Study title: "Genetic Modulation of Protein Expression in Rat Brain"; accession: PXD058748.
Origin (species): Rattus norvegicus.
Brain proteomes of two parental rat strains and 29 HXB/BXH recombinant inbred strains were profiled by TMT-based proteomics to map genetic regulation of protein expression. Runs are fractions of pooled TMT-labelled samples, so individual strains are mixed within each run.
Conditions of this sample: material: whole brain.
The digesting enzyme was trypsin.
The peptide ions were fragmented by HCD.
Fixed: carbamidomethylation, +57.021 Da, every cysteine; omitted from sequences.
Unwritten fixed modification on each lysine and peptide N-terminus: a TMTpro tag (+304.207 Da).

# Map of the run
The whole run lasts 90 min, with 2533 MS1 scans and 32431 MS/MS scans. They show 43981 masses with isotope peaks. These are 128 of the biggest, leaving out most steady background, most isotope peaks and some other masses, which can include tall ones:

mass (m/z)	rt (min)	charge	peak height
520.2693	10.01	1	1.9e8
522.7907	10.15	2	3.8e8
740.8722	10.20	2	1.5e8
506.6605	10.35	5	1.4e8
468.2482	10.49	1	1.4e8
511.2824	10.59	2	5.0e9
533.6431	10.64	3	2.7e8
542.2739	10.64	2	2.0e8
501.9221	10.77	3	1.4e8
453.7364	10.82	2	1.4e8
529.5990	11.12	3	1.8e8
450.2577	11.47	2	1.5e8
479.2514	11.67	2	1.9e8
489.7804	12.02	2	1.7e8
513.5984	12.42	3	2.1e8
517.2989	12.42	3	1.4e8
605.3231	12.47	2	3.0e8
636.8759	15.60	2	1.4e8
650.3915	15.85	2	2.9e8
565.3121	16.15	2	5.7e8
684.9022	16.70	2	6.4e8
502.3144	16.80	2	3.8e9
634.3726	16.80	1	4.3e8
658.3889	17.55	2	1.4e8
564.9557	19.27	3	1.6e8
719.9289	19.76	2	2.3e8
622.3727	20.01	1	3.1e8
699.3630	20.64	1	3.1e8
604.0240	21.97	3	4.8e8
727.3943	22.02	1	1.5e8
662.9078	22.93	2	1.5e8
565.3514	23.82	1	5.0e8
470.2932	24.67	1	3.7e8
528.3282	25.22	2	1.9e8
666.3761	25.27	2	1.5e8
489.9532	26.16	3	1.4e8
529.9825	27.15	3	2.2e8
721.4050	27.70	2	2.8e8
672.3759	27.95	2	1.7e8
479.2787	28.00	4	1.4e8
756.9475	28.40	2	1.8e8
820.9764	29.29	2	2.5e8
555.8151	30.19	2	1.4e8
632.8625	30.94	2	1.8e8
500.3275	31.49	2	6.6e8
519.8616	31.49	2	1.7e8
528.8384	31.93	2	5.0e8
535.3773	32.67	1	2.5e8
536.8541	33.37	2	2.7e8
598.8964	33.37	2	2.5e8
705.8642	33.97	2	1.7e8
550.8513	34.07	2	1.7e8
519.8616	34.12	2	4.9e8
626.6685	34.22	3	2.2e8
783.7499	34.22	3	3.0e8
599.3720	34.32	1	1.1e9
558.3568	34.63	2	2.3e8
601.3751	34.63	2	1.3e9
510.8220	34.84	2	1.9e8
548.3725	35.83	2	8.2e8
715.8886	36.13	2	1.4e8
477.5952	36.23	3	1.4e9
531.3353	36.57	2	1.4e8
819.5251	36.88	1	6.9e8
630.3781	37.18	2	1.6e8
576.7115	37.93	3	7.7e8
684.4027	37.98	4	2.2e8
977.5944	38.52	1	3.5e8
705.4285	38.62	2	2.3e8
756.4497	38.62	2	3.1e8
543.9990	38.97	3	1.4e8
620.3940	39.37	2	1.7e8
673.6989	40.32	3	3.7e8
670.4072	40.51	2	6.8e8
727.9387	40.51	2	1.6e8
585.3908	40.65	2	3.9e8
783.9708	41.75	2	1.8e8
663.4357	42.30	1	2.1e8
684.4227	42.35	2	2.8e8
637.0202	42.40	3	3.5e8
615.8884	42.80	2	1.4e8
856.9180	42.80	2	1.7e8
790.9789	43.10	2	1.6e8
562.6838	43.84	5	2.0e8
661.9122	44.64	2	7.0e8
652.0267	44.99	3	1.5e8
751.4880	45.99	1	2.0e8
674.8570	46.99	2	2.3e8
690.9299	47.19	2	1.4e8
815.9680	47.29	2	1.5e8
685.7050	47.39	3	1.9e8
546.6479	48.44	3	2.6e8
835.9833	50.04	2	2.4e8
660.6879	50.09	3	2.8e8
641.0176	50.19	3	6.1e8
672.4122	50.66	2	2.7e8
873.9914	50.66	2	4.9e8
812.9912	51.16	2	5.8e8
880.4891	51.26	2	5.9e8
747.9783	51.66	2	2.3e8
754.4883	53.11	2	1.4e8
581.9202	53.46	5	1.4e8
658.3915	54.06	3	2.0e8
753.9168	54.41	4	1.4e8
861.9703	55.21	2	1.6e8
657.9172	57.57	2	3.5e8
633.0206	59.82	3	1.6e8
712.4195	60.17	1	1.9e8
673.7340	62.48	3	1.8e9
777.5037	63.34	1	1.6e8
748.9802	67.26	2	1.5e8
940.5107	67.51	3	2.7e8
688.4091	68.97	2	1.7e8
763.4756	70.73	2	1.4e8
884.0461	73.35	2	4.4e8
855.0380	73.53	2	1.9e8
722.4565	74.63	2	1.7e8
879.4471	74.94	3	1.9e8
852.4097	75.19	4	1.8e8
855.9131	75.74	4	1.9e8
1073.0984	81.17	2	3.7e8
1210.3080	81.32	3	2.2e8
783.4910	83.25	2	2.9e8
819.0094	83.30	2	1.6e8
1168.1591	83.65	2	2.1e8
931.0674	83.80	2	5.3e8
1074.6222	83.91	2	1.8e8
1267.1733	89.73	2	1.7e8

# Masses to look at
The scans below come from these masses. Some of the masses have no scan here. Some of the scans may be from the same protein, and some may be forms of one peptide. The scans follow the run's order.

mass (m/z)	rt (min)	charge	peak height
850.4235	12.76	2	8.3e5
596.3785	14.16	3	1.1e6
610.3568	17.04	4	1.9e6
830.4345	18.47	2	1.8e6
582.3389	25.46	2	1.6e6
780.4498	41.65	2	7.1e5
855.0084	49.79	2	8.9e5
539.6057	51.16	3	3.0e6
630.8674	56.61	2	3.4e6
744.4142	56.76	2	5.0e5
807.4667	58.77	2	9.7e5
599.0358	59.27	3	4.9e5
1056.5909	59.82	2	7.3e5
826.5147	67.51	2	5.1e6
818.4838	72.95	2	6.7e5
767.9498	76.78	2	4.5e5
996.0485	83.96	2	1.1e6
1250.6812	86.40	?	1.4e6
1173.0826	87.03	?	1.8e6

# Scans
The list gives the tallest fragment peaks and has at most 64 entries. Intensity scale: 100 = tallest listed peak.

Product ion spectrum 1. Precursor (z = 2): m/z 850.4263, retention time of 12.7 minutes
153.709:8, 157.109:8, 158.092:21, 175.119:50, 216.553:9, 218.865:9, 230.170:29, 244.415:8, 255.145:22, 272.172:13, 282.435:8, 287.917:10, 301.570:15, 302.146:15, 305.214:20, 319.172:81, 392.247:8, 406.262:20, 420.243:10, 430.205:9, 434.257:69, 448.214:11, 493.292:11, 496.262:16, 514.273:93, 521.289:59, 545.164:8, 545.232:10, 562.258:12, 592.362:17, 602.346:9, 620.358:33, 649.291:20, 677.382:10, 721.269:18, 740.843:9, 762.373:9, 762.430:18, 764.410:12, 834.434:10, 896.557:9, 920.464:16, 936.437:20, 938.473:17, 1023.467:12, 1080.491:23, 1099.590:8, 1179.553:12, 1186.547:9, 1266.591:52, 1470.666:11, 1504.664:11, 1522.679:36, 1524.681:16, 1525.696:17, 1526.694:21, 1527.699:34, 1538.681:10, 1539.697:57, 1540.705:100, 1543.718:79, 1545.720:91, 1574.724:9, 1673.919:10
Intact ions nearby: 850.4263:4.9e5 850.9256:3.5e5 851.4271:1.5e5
Fragment ions: 175.12: y1 +R; 319.17: y3 +GS; 448.21: y4 +E; 562.26: y5 +N; 649.29: y6 +S; 762.37: y7 +I; 936.44: y9 +SS; 1023.47: y10 +S; 1080.49: y11 +G; 1179.55: y12 +V; 1266.59: y13 +S; 434.26: b1 +E; 521.29: b2 +S; 620.36: b3 +V; 677.38: b4 +G; 764.41: b5 +S; 938.47: b7 +SS; 157.11: y1-18; 158.09: y1-17; 302.15: y3-17; 430.21: y4-18; 545.23: y5-17; 602.35: b3-18; 920.46: b7-18; 406.26: a1; 493.29: a2; 592.36: a3; 305.21: cleaved tag
Possible identities: {"ESVGSSSISNEGSR": "firm, 99%"}

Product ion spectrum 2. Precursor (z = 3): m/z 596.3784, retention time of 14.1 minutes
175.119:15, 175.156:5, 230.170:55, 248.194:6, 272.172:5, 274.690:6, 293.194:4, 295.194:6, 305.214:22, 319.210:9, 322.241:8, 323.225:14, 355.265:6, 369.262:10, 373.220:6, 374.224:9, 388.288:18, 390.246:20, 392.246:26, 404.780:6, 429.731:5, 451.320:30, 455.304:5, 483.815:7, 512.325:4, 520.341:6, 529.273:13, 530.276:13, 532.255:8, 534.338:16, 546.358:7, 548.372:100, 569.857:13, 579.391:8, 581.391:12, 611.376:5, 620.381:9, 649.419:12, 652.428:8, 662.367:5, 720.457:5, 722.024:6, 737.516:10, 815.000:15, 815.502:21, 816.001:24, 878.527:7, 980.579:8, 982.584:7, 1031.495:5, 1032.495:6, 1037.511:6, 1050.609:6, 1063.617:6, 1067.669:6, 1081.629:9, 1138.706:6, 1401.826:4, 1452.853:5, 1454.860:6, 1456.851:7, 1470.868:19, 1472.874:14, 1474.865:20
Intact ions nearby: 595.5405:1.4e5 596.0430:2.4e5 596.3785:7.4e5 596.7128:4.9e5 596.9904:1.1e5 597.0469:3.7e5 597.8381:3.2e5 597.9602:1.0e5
Fragment ions: 451.32: y1 +K; 548.37: y2 +P; 274.69: y2(2+); 649.42: y3 +T; 720.46: y4 +A; 878.53: y6 +GT; 1050.61: y8 +AT; 737.52: b1 +K; 369.26: b1(2+); 404.78: b2(2+) +A; 455.30: b3(2+) +T; 483.82: b4(2+) +G; 1067.67: b5 +T; 534.34: b5(2+); 1138.71: b6 +A; 569.86: b6(2+); 620.38: b7(2+) +T; 611.38: b7-18(2+); 305.21: cleaved tag
Possible identities: {"KATGTATPK": "firm, 99%"}

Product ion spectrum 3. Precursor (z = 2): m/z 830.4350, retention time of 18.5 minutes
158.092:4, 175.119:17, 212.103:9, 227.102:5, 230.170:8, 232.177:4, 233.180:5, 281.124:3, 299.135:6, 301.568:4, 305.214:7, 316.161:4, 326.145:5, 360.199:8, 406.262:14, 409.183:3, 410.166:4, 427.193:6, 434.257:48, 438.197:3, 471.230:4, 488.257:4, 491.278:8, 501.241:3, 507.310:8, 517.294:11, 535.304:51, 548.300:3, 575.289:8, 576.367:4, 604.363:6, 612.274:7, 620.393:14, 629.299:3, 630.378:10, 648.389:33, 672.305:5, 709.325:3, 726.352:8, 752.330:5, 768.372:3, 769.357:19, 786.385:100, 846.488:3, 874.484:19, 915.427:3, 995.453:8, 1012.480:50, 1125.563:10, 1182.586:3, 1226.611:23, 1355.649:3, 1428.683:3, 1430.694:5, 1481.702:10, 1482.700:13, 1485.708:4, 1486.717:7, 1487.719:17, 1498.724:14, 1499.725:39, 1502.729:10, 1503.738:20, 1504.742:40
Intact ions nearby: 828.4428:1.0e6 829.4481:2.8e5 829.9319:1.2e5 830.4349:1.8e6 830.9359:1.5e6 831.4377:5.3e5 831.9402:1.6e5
Fragment ions: 175.12: y1 +R; 360.20: y3 +GQ; 488.26: y4 +Q; 575.29: y5 +S; 786.39: y7 +PN; 915.43: y8 +E; 1012.48: y9 +P; 1125.56: y10 +L; 1226.61: y11 +T; 434.26: b1 +E; 535.30: b2 +T; 648.39: b3 +L; 874.48: b5 +PE; 158.09: y1-17; 471.23: y4-17; 672.31: y6-17; 768.37: y7-18; 769.36: y7-17; 995.45: y9-17; 517.29: b2-18; 630.38: b3-18; 406.26: a1; 507.31: a2; 620.39: a3; 846.49: a5; 212.10: internal PN; 227.10: internal PE; 281.12: internal PNS-18; 299.14: internal PNS; 427.19: internal PNSQ; 438.20: internal PEPN; 612.27: internal PNSQGQ; 305.21: cleaved tag
Possible identities: {"ETLPEPNSQGQR": "firm, 99%"}

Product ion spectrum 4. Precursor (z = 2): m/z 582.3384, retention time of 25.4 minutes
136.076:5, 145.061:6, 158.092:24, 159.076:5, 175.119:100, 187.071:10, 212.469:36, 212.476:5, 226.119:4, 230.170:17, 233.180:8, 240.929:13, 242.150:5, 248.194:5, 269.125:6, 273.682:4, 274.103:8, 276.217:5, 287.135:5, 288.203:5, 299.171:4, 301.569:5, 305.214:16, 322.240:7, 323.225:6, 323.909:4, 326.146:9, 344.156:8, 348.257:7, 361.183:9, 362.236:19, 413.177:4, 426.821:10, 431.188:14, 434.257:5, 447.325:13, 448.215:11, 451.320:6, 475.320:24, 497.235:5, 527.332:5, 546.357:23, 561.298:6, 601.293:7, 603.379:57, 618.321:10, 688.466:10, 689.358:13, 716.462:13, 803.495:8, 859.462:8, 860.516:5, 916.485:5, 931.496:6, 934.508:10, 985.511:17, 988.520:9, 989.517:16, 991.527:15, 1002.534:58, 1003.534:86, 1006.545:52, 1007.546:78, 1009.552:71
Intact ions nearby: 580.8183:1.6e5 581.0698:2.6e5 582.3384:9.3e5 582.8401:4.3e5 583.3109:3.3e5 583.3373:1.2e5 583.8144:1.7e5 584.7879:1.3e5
Fragment ions: 175.12: y1 +R; 361.18: y3 +GE; 448.22: y4 +S; 561.30: y5 +I; 618.32: y6 +G; 689.36: y7 +A; 362.24: b1 +G; 475.32: b2 +L; 546.36: b3 +A; 603.38: b4 +G; 716.46: b5 +I; 803.50: b6 +S; 860.52: b7 +G; 158.09: y1-17; 287.14: y2-17; 344.16: y3-17; 431.19: y4-17; 601.29: y6-17; 447.33: a2; 688.47: a5; 242.15: internal LAG; 274.10: internal SGE; 305.21: cleaved tag
Possible identities: {"GLAGISGER": "firm, 99%"}

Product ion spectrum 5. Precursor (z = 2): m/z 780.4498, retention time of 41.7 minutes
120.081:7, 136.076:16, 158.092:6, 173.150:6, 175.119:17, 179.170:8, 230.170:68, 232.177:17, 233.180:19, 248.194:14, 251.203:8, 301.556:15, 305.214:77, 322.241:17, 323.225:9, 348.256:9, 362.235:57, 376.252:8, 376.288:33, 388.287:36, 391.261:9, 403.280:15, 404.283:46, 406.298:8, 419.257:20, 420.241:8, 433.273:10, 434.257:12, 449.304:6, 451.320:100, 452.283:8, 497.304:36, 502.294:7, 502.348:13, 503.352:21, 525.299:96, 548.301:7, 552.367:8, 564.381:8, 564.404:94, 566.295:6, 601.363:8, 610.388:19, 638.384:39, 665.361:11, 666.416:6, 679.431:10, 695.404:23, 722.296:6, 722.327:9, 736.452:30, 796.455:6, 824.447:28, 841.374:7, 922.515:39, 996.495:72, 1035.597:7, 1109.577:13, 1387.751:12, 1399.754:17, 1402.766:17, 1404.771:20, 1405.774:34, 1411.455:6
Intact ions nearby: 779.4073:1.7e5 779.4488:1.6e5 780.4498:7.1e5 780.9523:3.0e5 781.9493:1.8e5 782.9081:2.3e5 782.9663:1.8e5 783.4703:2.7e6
Fragment ions: 451.32: y1 +K; 564.40: y2 +I; 679.43: y3 +D; 736.45: y4 +G; 922.52: y6 +GE; 1035.60: y7 +I; 362.24: b1 +G; 525.30: b2 +Y; 638.38: b3 +I; 695.40: b4 +G; 824.45: b5 +E; 996.50: b7 +GD; 1109.58: b8 +I; 497.30: a2; 610.39: a3; 796.46: a5; 136.08: imm Y; 305.21: cleaved tag
Possible identities: {"GYIGEGDIK": "firm, 99%"}

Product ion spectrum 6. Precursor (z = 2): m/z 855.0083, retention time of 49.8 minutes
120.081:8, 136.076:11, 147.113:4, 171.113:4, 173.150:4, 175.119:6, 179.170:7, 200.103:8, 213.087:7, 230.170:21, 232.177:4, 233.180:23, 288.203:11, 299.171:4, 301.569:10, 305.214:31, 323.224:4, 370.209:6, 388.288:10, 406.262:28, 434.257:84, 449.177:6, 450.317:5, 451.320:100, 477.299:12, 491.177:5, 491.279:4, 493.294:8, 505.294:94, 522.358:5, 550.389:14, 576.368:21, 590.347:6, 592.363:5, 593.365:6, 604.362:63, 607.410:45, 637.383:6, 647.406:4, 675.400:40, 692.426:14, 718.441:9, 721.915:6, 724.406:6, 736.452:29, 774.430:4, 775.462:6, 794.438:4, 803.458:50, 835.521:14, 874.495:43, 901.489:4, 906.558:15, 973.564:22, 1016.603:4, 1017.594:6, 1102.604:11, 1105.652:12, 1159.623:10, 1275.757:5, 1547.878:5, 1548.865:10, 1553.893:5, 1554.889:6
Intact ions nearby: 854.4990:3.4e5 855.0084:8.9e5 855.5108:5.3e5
Fragment ions: 451.32: y1 +K; 550.39: y2 +V; 607.41: y3 +G; 736.45: y4 +E; 835.52: y5 +V; 906.56: y6 +A; 1105.65: y8 +AQ; 1275.76: y10 +AV; 434.26: b1 +E; 505.29: b2 +A; 604.36: b3 +V; 675.40: b4 +A; 803.46: b5 +Q; 874.50: b6 +A; 973.56: b7 +V; 1102.60: b8 +E; 1159.62: b9 +G; 718.44: y4-18; 1016.60: y7-18; 1017.59: y7-17; 406.26: a1; 477.30: a2; 576.37: a3; 647.41: a4; 775.46: a5; 171.11: internal AV; 200.10: internal AQ; 299.17: internal VAQ; 370.21: internal AVAQ; 305.21: cleaved tag
Possible identities: {"EAVAQAVEGVK": "firm, 99%"}

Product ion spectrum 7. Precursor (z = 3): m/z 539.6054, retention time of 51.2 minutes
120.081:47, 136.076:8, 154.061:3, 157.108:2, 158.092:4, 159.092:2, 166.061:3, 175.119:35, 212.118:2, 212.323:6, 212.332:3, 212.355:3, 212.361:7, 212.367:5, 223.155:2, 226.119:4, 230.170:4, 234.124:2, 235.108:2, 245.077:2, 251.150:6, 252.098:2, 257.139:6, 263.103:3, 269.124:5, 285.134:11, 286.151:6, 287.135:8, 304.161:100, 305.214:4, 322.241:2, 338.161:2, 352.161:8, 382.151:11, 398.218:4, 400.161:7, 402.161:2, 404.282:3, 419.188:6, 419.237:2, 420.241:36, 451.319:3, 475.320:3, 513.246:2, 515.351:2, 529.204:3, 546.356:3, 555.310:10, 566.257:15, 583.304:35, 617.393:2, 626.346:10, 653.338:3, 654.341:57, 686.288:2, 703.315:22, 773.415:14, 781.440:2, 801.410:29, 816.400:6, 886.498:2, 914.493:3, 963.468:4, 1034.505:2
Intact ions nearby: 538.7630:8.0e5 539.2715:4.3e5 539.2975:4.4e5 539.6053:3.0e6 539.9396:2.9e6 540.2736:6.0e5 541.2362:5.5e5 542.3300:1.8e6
Fragment ions: 175.12: y1 +R; 304.16: y2 +E; 419.19: y3 +D; 566.26: y4 +F; 703.32: y5 +H; 352.16: y5(2+); 816.40: y6 +I; 963.47: y7 +F; 1034.51: y8 +A; 420.24: b1 +D; 583.30: b2 +Y; 654.34: b3 +A; 801.41: b4 +F; 914.49: b5 +I; 157.11: y1-18; 158.09: y1-17; 286.15: y2-18; 287.14: y2-17; 402.16: y3-17; 686.29: y5-17; 555.31: a2; 626.35: a3; 773.42: a4; 886.50: a5; 223.16: internal IH-28; 235.11: internal YA; 245.08: internal DE; 251.15: internal IH; 257.14: internal HF-28; 263.10: internal FD; 285.13: internal HF; 398.22: internal FIH; 400.16: internal HFD; 513.25: internal IHFD; 529.20: internal HFDE; 120.08: imm F; 136.08: imm Y; 305.21: cleaved tag
Possible identities: {"DYAFIHFDER": "firm, 99%"}

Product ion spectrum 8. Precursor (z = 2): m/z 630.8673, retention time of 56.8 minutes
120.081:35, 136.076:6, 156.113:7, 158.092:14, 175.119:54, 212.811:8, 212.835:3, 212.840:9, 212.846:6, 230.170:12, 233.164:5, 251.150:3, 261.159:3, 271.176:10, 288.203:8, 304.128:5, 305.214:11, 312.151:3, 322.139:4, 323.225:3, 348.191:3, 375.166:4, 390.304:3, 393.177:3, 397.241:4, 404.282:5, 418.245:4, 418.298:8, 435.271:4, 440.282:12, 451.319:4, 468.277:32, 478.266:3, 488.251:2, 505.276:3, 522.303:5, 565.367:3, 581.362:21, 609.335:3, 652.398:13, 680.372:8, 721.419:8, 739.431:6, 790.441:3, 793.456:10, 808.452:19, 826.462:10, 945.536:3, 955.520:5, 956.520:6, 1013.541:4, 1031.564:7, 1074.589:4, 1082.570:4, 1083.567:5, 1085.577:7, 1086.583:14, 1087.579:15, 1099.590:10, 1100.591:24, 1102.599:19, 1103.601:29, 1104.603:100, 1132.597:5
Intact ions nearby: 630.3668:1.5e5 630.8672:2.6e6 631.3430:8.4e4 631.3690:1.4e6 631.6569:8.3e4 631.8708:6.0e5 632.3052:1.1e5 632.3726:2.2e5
Fragment ions: 175.12: y1 +R; 288.20: y2 +L; 435.27: y3 +F; 522.30: y4 +S; 609.34: y5 +S; 680.37: y6 +A; 793.46: y7 +I; 468.28: b1 +Y; 581.36: b2 +I; 652.40: b3 +A; 739.43: b4 +S; 826.46: b5 +S; 158.09: y1-17; 271.18: y2-17; 418.25: y3-17; 505.28: y4-17; 721.42: b4-18; 808.45: b5-18; 955.52: b6-18; 440.28: a1; 233.16: internal FL-28; 261.16: internal FL; 304.13: internal SSF-18; 322.14: internal SSF; 348.19: internal SFL; 393.18: internal ASSF; 120.08: imm F; 136.08: imm Y; 305.21: cleaved tag
Possible identities: {"YIASSFLR": "firm, 99%"}

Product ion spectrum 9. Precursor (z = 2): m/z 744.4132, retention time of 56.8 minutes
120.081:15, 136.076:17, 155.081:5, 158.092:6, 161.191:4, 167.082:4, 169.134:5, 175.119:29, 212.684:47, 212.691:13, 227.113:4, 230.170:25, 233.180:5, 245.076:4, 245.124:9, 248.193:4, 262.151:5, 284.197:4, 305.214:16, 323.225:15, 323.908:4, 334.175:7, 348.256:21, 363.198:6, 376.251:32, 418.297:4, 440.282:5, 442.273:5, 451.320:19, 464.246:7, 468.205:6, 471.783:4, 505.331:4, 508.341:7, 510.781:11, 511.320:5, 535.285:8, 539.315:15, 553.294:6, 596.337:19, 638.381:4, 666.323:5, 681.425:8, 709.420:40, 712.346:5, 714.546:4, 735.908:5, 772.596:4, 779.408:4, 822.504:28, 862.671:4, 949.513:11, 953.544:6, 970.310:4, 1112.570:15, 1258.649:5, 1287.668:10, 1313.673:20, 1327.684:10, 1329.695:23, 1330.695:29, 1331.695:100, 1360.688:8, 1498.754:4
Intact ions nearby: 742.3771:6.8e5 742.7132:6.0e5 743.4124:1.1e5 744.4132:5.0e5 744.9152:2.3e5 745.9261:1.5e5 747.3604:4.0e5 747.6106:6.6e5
Fragment ions: 175.12: y1 +R; 262.15: y2 +S; 363.20: y3 +T; 464.25: y4 +T; 535.29: y5 +A; 666.32: y6 +M; 779.41: y7 +L; 949.51: y9 +GI; 1112.57: y10 +Y; 376.25: b1 +A; 539.32: b2 +Y; 596.34: b3 +G; 709.42: b4 +I; 822.50: b5 +L; 953.54: b6 +M; 158.09: y1-17; 245.12: y2-17; 348.26: a1; 511.32: a2; 681.43: a4; 284.20: internal GIL; 334.18: internal YGI; 136.08: imm Y; 305.21: cleaved tag
Possible identities: {"AYGILMATTSR": "firm, 99%"}

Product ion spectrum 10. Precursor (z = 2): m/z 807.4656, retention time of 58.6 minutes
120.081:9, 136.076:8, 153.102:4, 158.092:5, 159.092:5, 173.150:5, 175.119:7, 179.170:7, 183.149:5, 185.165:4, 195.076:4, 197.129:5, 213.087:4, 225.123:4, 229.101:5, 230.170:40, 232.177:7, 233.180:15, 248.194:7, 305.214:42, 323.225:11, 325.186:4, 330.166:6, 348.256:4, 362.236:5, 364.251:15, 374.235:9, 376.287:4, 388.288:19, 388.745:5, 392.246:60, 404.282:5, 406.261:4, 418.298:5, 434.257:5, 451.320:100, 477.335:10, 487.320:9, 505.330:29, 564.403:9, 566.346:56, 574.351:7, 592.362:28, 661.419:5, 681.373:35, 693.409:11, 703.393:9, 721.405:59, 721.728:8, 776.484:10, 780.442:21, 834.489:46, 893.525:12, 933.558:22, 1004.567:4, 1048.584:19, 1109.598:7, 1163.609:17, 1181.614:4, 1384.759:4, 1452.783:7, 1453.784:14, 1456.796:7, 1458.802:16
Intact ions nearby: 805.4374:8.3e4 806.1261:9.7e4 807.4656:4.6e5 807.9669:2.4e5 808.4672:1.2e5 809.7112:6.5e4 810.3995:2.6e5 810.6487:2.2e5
Fragment ions: 451.32: y1 +K; 566.35: y2 +D; 681.37: y3 +D; 780.44: y4 +V; 893.53: y5 +L; 1109.60: y7 +SE; 392.25: b1 +S; 505.33: b2 +L; 592.36: b3 +S; 721.41: b4 +E; 834.49: b5 +L; 933.56: b6 +V; 1048.58: b7 +D; 1163.61: b8 +D; 1004.57: y6-18; 487.32: b2-18; 574.35: b3-18; 703.39: b4-18; 364.25: a1; 477.34: a2; 693.41: a4; 330.17: internal LSE; 305.21: cleaved tag
Possible identities: {"SLSELVDDK": "firm, 99%"}

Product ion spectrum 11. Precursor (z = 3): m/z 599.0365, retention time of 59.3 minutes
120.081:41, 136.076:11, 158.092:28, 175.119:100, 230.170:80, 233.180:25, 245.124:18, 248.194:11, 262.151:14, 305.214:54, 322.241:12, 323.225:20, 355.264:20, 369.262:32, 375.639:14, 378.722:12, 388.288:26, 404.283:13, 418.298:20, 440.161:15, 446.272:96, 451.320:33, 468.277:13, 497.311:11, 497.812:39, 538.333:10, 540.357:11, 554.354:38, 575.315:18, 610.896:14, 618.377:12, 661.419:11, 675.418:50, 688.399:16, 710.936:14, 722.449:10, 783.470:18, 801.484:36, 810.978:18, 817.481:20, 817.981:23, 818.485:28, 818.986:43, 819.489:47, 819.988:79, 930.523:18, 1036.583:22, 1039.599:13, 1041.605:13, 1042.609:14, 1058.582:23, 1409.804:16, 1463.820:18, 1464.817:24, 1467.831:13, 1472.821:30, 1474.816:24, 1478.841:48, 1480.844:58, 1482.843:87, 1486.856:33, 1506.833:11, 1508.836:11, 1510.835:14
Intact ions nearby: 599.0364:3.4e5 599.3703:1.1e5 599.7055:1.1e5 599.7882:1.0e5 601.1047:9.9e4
Fragment ions: 175.12: y1 +R; 262.15: y2 +S; 446.27: y4 +AL; 575.32: y5 +E; 688.40: y6 +L; 801.48: y7 +L; 930.52: y8 +E; 1058.58: y9 +Q; 369.26: b1(2+) +K; 497.81: b3(2+) +QE; 554.35: b4(2+) +L; 610.90: b5(2+) +L; 675.42: b6(2+) +E; 710.94: b7(2+) +A; 158.09: y1-17; 245.12: y2-17; 783.47: y7-18; 305.21: cleaved tag
Possible identities: {"KQELLEALSR": "firm, 99%"}

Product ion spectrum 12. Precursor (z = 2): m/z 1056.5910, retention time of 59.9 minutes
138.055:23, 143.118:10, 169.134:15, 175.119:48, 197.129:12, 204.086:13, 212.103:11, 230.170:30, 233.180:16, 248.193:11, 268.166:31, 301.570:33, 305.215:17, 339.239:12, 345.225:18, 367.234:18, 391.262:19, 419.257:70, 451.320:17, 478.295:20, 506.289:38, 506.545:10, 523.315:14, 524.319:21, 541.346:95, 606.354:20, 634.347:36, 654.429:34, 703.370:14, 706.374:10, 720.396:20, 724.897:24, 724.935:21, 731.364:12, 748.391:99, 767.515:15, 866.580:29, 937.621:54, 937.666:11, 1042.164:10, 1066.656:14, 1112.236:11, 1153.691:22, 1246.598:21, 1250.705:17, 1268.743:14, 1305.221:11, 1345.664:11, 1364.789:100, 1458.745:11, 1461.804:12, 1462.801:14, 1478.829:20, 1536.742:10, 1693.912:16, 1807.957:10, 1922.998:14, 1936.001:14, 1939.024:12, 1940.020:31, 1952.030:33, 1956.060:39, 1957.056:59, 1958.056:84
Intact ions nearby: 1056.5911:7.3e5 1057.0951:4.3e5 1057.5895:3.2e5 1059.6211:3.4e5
Fragment ions: 175.12: y1 +R; 345.23: y3 +AV; 541.35: y5 +PV; 654.43: y6 +L; 767.52: y7 +L; 866.58: y8 +V; 937.62: y9 +A; 1066.66: y10 +E; 1153.69: y11 +S; 1364.79: y13 +PN; 1478.83: y14 +N; 1693.91: y16 +SQ; 419.26: b1 +N; 506.29: b2 +S; 634.35: b3 +Q; 748.39: b4 +N; 1246.60: b9; 1345.66: b10 +V; 1458.75: b11 +L; 524.32: y5-17; 1250.71: y12-17; 1461.80: y14-17; 731.36: b4-17; 391.26: a1; 478.30: a2; 606.35: a3; 720.40: a4; 169.13: internal PV-28; 197.13: internal PV; 212.10: internal NP; 268.17: internal PVA; 367.23: internal PVAV; 305.22: cleaved tag; 1462.80: y14-17 13C
Possible identities: {"NSQNPNSEAVLLPVAVR": "firm, 99%"}

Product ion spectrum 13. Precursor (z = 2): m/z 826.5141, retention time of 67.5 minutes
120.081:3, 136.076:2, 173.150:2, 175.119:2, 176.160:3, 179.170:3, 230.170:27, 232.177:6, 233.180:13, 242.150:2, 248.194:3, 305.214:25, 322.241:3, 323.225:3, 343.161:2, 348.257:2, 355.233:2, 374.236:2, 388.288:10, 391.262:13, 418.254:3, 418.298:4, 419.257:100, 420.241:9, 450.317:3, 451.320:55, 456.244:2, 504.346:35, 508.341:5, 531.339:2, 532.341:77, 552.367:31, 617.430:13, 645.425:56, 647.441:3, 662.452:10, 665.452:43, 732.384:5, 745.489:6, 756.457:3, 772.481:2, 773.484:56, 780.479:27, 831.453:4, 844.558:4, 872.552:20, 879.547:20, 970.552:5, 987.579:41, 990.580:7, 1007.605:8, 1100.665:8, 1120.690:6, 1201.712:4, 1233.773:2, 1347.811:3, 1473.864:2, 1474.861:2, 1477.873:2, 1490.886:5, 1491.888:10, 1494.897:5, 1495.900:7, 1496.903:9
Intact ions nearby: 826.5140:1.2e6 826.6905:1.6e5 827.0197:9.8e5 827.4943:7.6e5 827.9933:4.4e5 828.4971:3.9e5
Fragment ions: 451.32: y1 +K; 552.37: y2 +T; 665.45: y3 +L; 780.48: y4 +D; 879.55: y5 +V; 1007.61: y6 +Q; 1120.69: y7 +L; 1233.77: y8 +L; 419.26: b1 +N; 532.34: b2 +L; 645.43: b3 +L; 773.48: b4 +Q; 872.55: b5 +V; 987.58: b6 +D; 1100.67: b7 +L; 1201.71: b8 +T; 647.44: y3-18; 990.58: y6-17; 756.46: b4-17; 970.55: b6-17; 391.26: a1; 504.35: a2; 617.43: a3; 745.49: a4; 844.56: a5; 242.15: internal LQ; 343.16: internal QVD; 355.23: internal LLQ; 456.24: internal LQVD; 305.21: cleaved tag
Possible identities: {"NLLQVDLTK": "firm, 99%"}

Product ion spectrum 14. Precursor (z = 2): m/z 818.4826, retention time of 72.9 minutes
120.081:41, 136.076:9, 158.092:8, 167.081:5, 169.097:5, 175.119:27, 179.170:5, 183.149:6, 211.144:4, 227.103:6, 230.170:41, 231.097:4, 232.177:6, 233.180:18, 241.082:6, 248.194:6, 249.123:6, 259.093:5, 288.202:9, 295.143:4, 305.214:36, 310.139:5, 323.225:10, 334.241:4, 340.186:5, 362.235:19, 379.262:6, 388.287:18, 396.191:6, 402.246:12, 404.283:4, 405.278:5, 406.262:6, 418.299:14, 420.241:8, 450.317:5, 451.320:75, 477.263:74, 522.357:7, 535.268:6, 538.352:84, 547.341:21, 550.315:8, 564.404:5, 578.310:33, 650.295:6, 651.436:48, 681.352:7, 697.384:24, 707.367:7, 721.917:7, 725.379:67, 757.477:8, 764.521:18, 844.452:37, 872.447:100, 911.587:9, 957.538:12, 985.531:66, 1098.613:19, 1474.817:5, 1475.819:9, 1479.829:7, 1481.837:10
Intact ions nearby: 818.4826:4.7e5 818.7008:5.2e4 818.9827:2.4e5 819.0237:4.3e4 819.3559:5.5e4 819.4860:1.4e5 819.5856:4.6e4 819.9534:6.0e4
Fragment ions: 451.32: y1 +K; 538.35: y2 +S; 651.44: y3 +I; 764.52: y4 +I; 911.59: y5 +F; 362.24: b1 +G; 477.26: b2 +D; 578.31: b3 +T; 725.38: b4 +F; 872.45: b5 +F; 985.53: b6 +I; 1098.61: b7 +I; 707.37: b4-18; 334.24: a1; 550.32: a3; 697.38: a4; 844.45: a5; 957.54: a6; 249.12: internal TF; 295.14: internal FF; 396.19: internal TFF; 120.08: imm F; 305.21: cleaved tag
Possible identities: {"GDTFFIISK": "firm, 99%"}

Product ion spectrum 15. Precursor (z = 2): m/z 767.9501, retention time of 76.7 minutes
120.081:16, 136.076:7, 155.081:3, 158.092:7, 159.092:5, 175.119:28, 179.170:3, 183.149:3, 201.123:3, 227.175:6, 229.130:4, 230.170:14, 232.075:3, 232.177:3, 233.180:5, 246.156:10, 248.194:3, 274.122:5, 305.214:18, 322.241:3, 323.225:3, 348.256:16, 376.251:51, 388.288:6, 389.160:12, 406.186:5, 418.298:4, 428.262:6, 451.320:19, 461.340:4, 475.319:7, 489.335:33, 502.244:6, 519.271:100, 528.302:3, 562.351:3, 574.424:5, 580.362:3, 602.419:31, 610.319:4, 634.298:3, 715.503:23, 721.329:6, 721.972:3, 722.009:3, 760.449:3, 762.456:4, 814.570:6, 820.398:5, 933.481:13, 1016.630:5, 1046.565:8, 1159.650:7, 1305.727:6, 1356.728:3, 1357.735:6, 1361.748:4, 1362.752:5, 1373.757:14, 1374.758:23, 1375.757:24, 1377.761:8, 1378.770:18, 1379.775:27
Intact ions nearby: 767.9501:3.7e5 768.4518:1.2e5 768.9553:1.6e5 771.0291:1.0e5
Fragment ions: 175.12: y1 +R; 246.16: y2 +A; 406.19: y3 +C; 519.27: y4 +L; 634.30: y5 +D; 721.33: y6 +S; 820.40: y7 +V; 933.48: y8 +L; 1046.57: y9 +I; 1159.65: y10 +L; 376.25: b1 +A; 489.34: b2 +L; 602.42: b3 +I; 715.50: b4 +L; 814.57: b5 +V; 1016.63: b7 +SD; 158.09: y1-17; 229.13: y2-17; 389.16: y3-17; 502.24: y4-17; 348.26: a1; 461.34: a2; 574.42: a3; 227.18: internal LI; 232.08: internal CA; 274.12: internal LC; 305.21: cleaved tag
Possible identities: {"ALILVSDLCAR": "firm, 99%"}

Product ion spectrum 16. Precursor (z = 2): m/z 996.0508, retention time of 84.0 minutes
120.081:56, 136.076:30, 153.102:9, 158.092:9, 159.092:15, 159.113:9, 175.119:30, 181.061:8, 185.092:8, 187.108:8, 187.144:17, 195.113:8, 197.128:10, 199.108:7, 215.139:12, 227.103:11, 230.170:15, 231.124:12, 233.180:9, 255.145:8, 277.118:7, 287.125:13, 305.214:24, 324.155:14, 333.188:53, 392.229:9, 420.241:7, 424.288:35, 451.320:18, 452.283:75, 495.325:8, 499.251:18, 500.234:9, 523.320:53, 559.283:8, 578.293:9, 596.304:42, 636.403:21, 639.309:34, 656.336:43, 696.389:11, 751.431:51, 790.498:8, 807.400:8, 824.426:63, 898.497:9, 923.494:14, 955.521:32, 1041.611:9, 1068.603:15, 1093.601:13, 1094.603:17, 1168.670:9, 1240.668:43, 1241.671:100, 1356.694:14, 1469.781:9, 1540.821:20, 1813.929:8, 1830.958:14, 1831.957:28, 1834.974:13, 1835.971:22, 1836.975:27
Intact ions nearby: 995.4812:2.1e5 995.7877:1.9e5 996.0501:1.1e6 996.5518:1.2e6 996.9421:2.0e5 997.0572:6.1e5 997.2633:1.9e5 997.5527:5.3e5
Fragment ions: 175.12: y1 +R; 333.19: y3 +GT; 559.28: y5 +PE; 656.34: y6 +P; 824.43: y8 +PA; 923.49: y9 +V; 1093.60: y11 +GL; 1240.67: y12 +F; 452.28: b1 +F; 523.32: b2 +A; 636.40: b3 +L; 751.43: b4 +D; 898.50: b5 +F; 955.52: b6 +G; 1068.60: b7 +L; 158.09: y1-17; 639.31: y6-17; 807.40: y8-17; 424.29: a1; 495.33: a2; 195.11: internal PP; 197.13: internal VP; 199.11: internal PE-28; 227.10: internal PE; 324.16: internal PPE; 120.08: imm F; 305.21: cleaved tag
Possible identities: {"FALDFGLVPAPPEGTR": "firm, 99%"}

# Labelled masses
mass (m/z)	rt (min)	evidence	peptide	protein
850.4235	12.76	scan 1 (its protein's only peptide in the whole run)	ESVGSSSISNEGSR	Otud7b (rests on one peptide)
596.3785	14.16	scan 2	KATGTATPK	H1-4
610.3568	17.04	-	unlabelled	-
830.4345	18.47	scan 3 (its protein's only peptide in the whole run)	ETLPEPNSQGQR	Ubl3 (rests on one peptide)
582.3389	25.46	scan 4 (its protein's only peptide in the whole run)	GLAGISGER	Trnt1 (rests on one peptide)
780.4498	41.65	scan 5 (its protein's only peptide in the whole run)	GYIGEGDIK	Acot8 (rests on one peptide)
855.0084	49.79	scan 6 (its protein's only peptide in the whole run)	EAVAQAVEGVK	Il16 (rests on one peptide)
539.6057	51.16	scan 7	DYAFIHFDER	Syncrip
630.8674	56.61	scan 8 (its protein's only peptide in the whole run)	YIASSFLR	Ig lambda-2 chain C region (P20767) (rests on one peptide)
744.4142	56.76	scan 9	AYGILMATTSR	Nrxn1
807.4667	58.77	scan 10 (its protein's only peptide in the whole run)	SLSELVDDK	Psd2 (rests on one peptide)
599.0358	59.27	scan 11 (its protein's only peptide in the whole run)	KQELLEALSR	G22p1 (rests on one peptide)
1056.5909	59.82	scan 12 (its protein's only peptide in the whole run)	NSQNPNSEAVLLPVAVR	Itga2b (rests on one peptide)
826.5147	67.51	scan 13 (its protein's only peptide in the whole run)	NLLQVDLTK	Prkaca (or a close relative) (rests on one peptide)
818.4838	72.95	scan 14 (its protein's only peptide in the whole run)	GDTFFIISK	Prkg1 (rests on one peptide)
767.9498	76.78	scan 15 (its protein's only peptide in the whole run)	ALILVSDLCAR	Syt3 (rests on one peptide)
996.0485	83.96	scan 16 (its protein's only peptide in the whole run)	FALDFGLVPAPPEGTR	L3hypdh (rests on one peptide)
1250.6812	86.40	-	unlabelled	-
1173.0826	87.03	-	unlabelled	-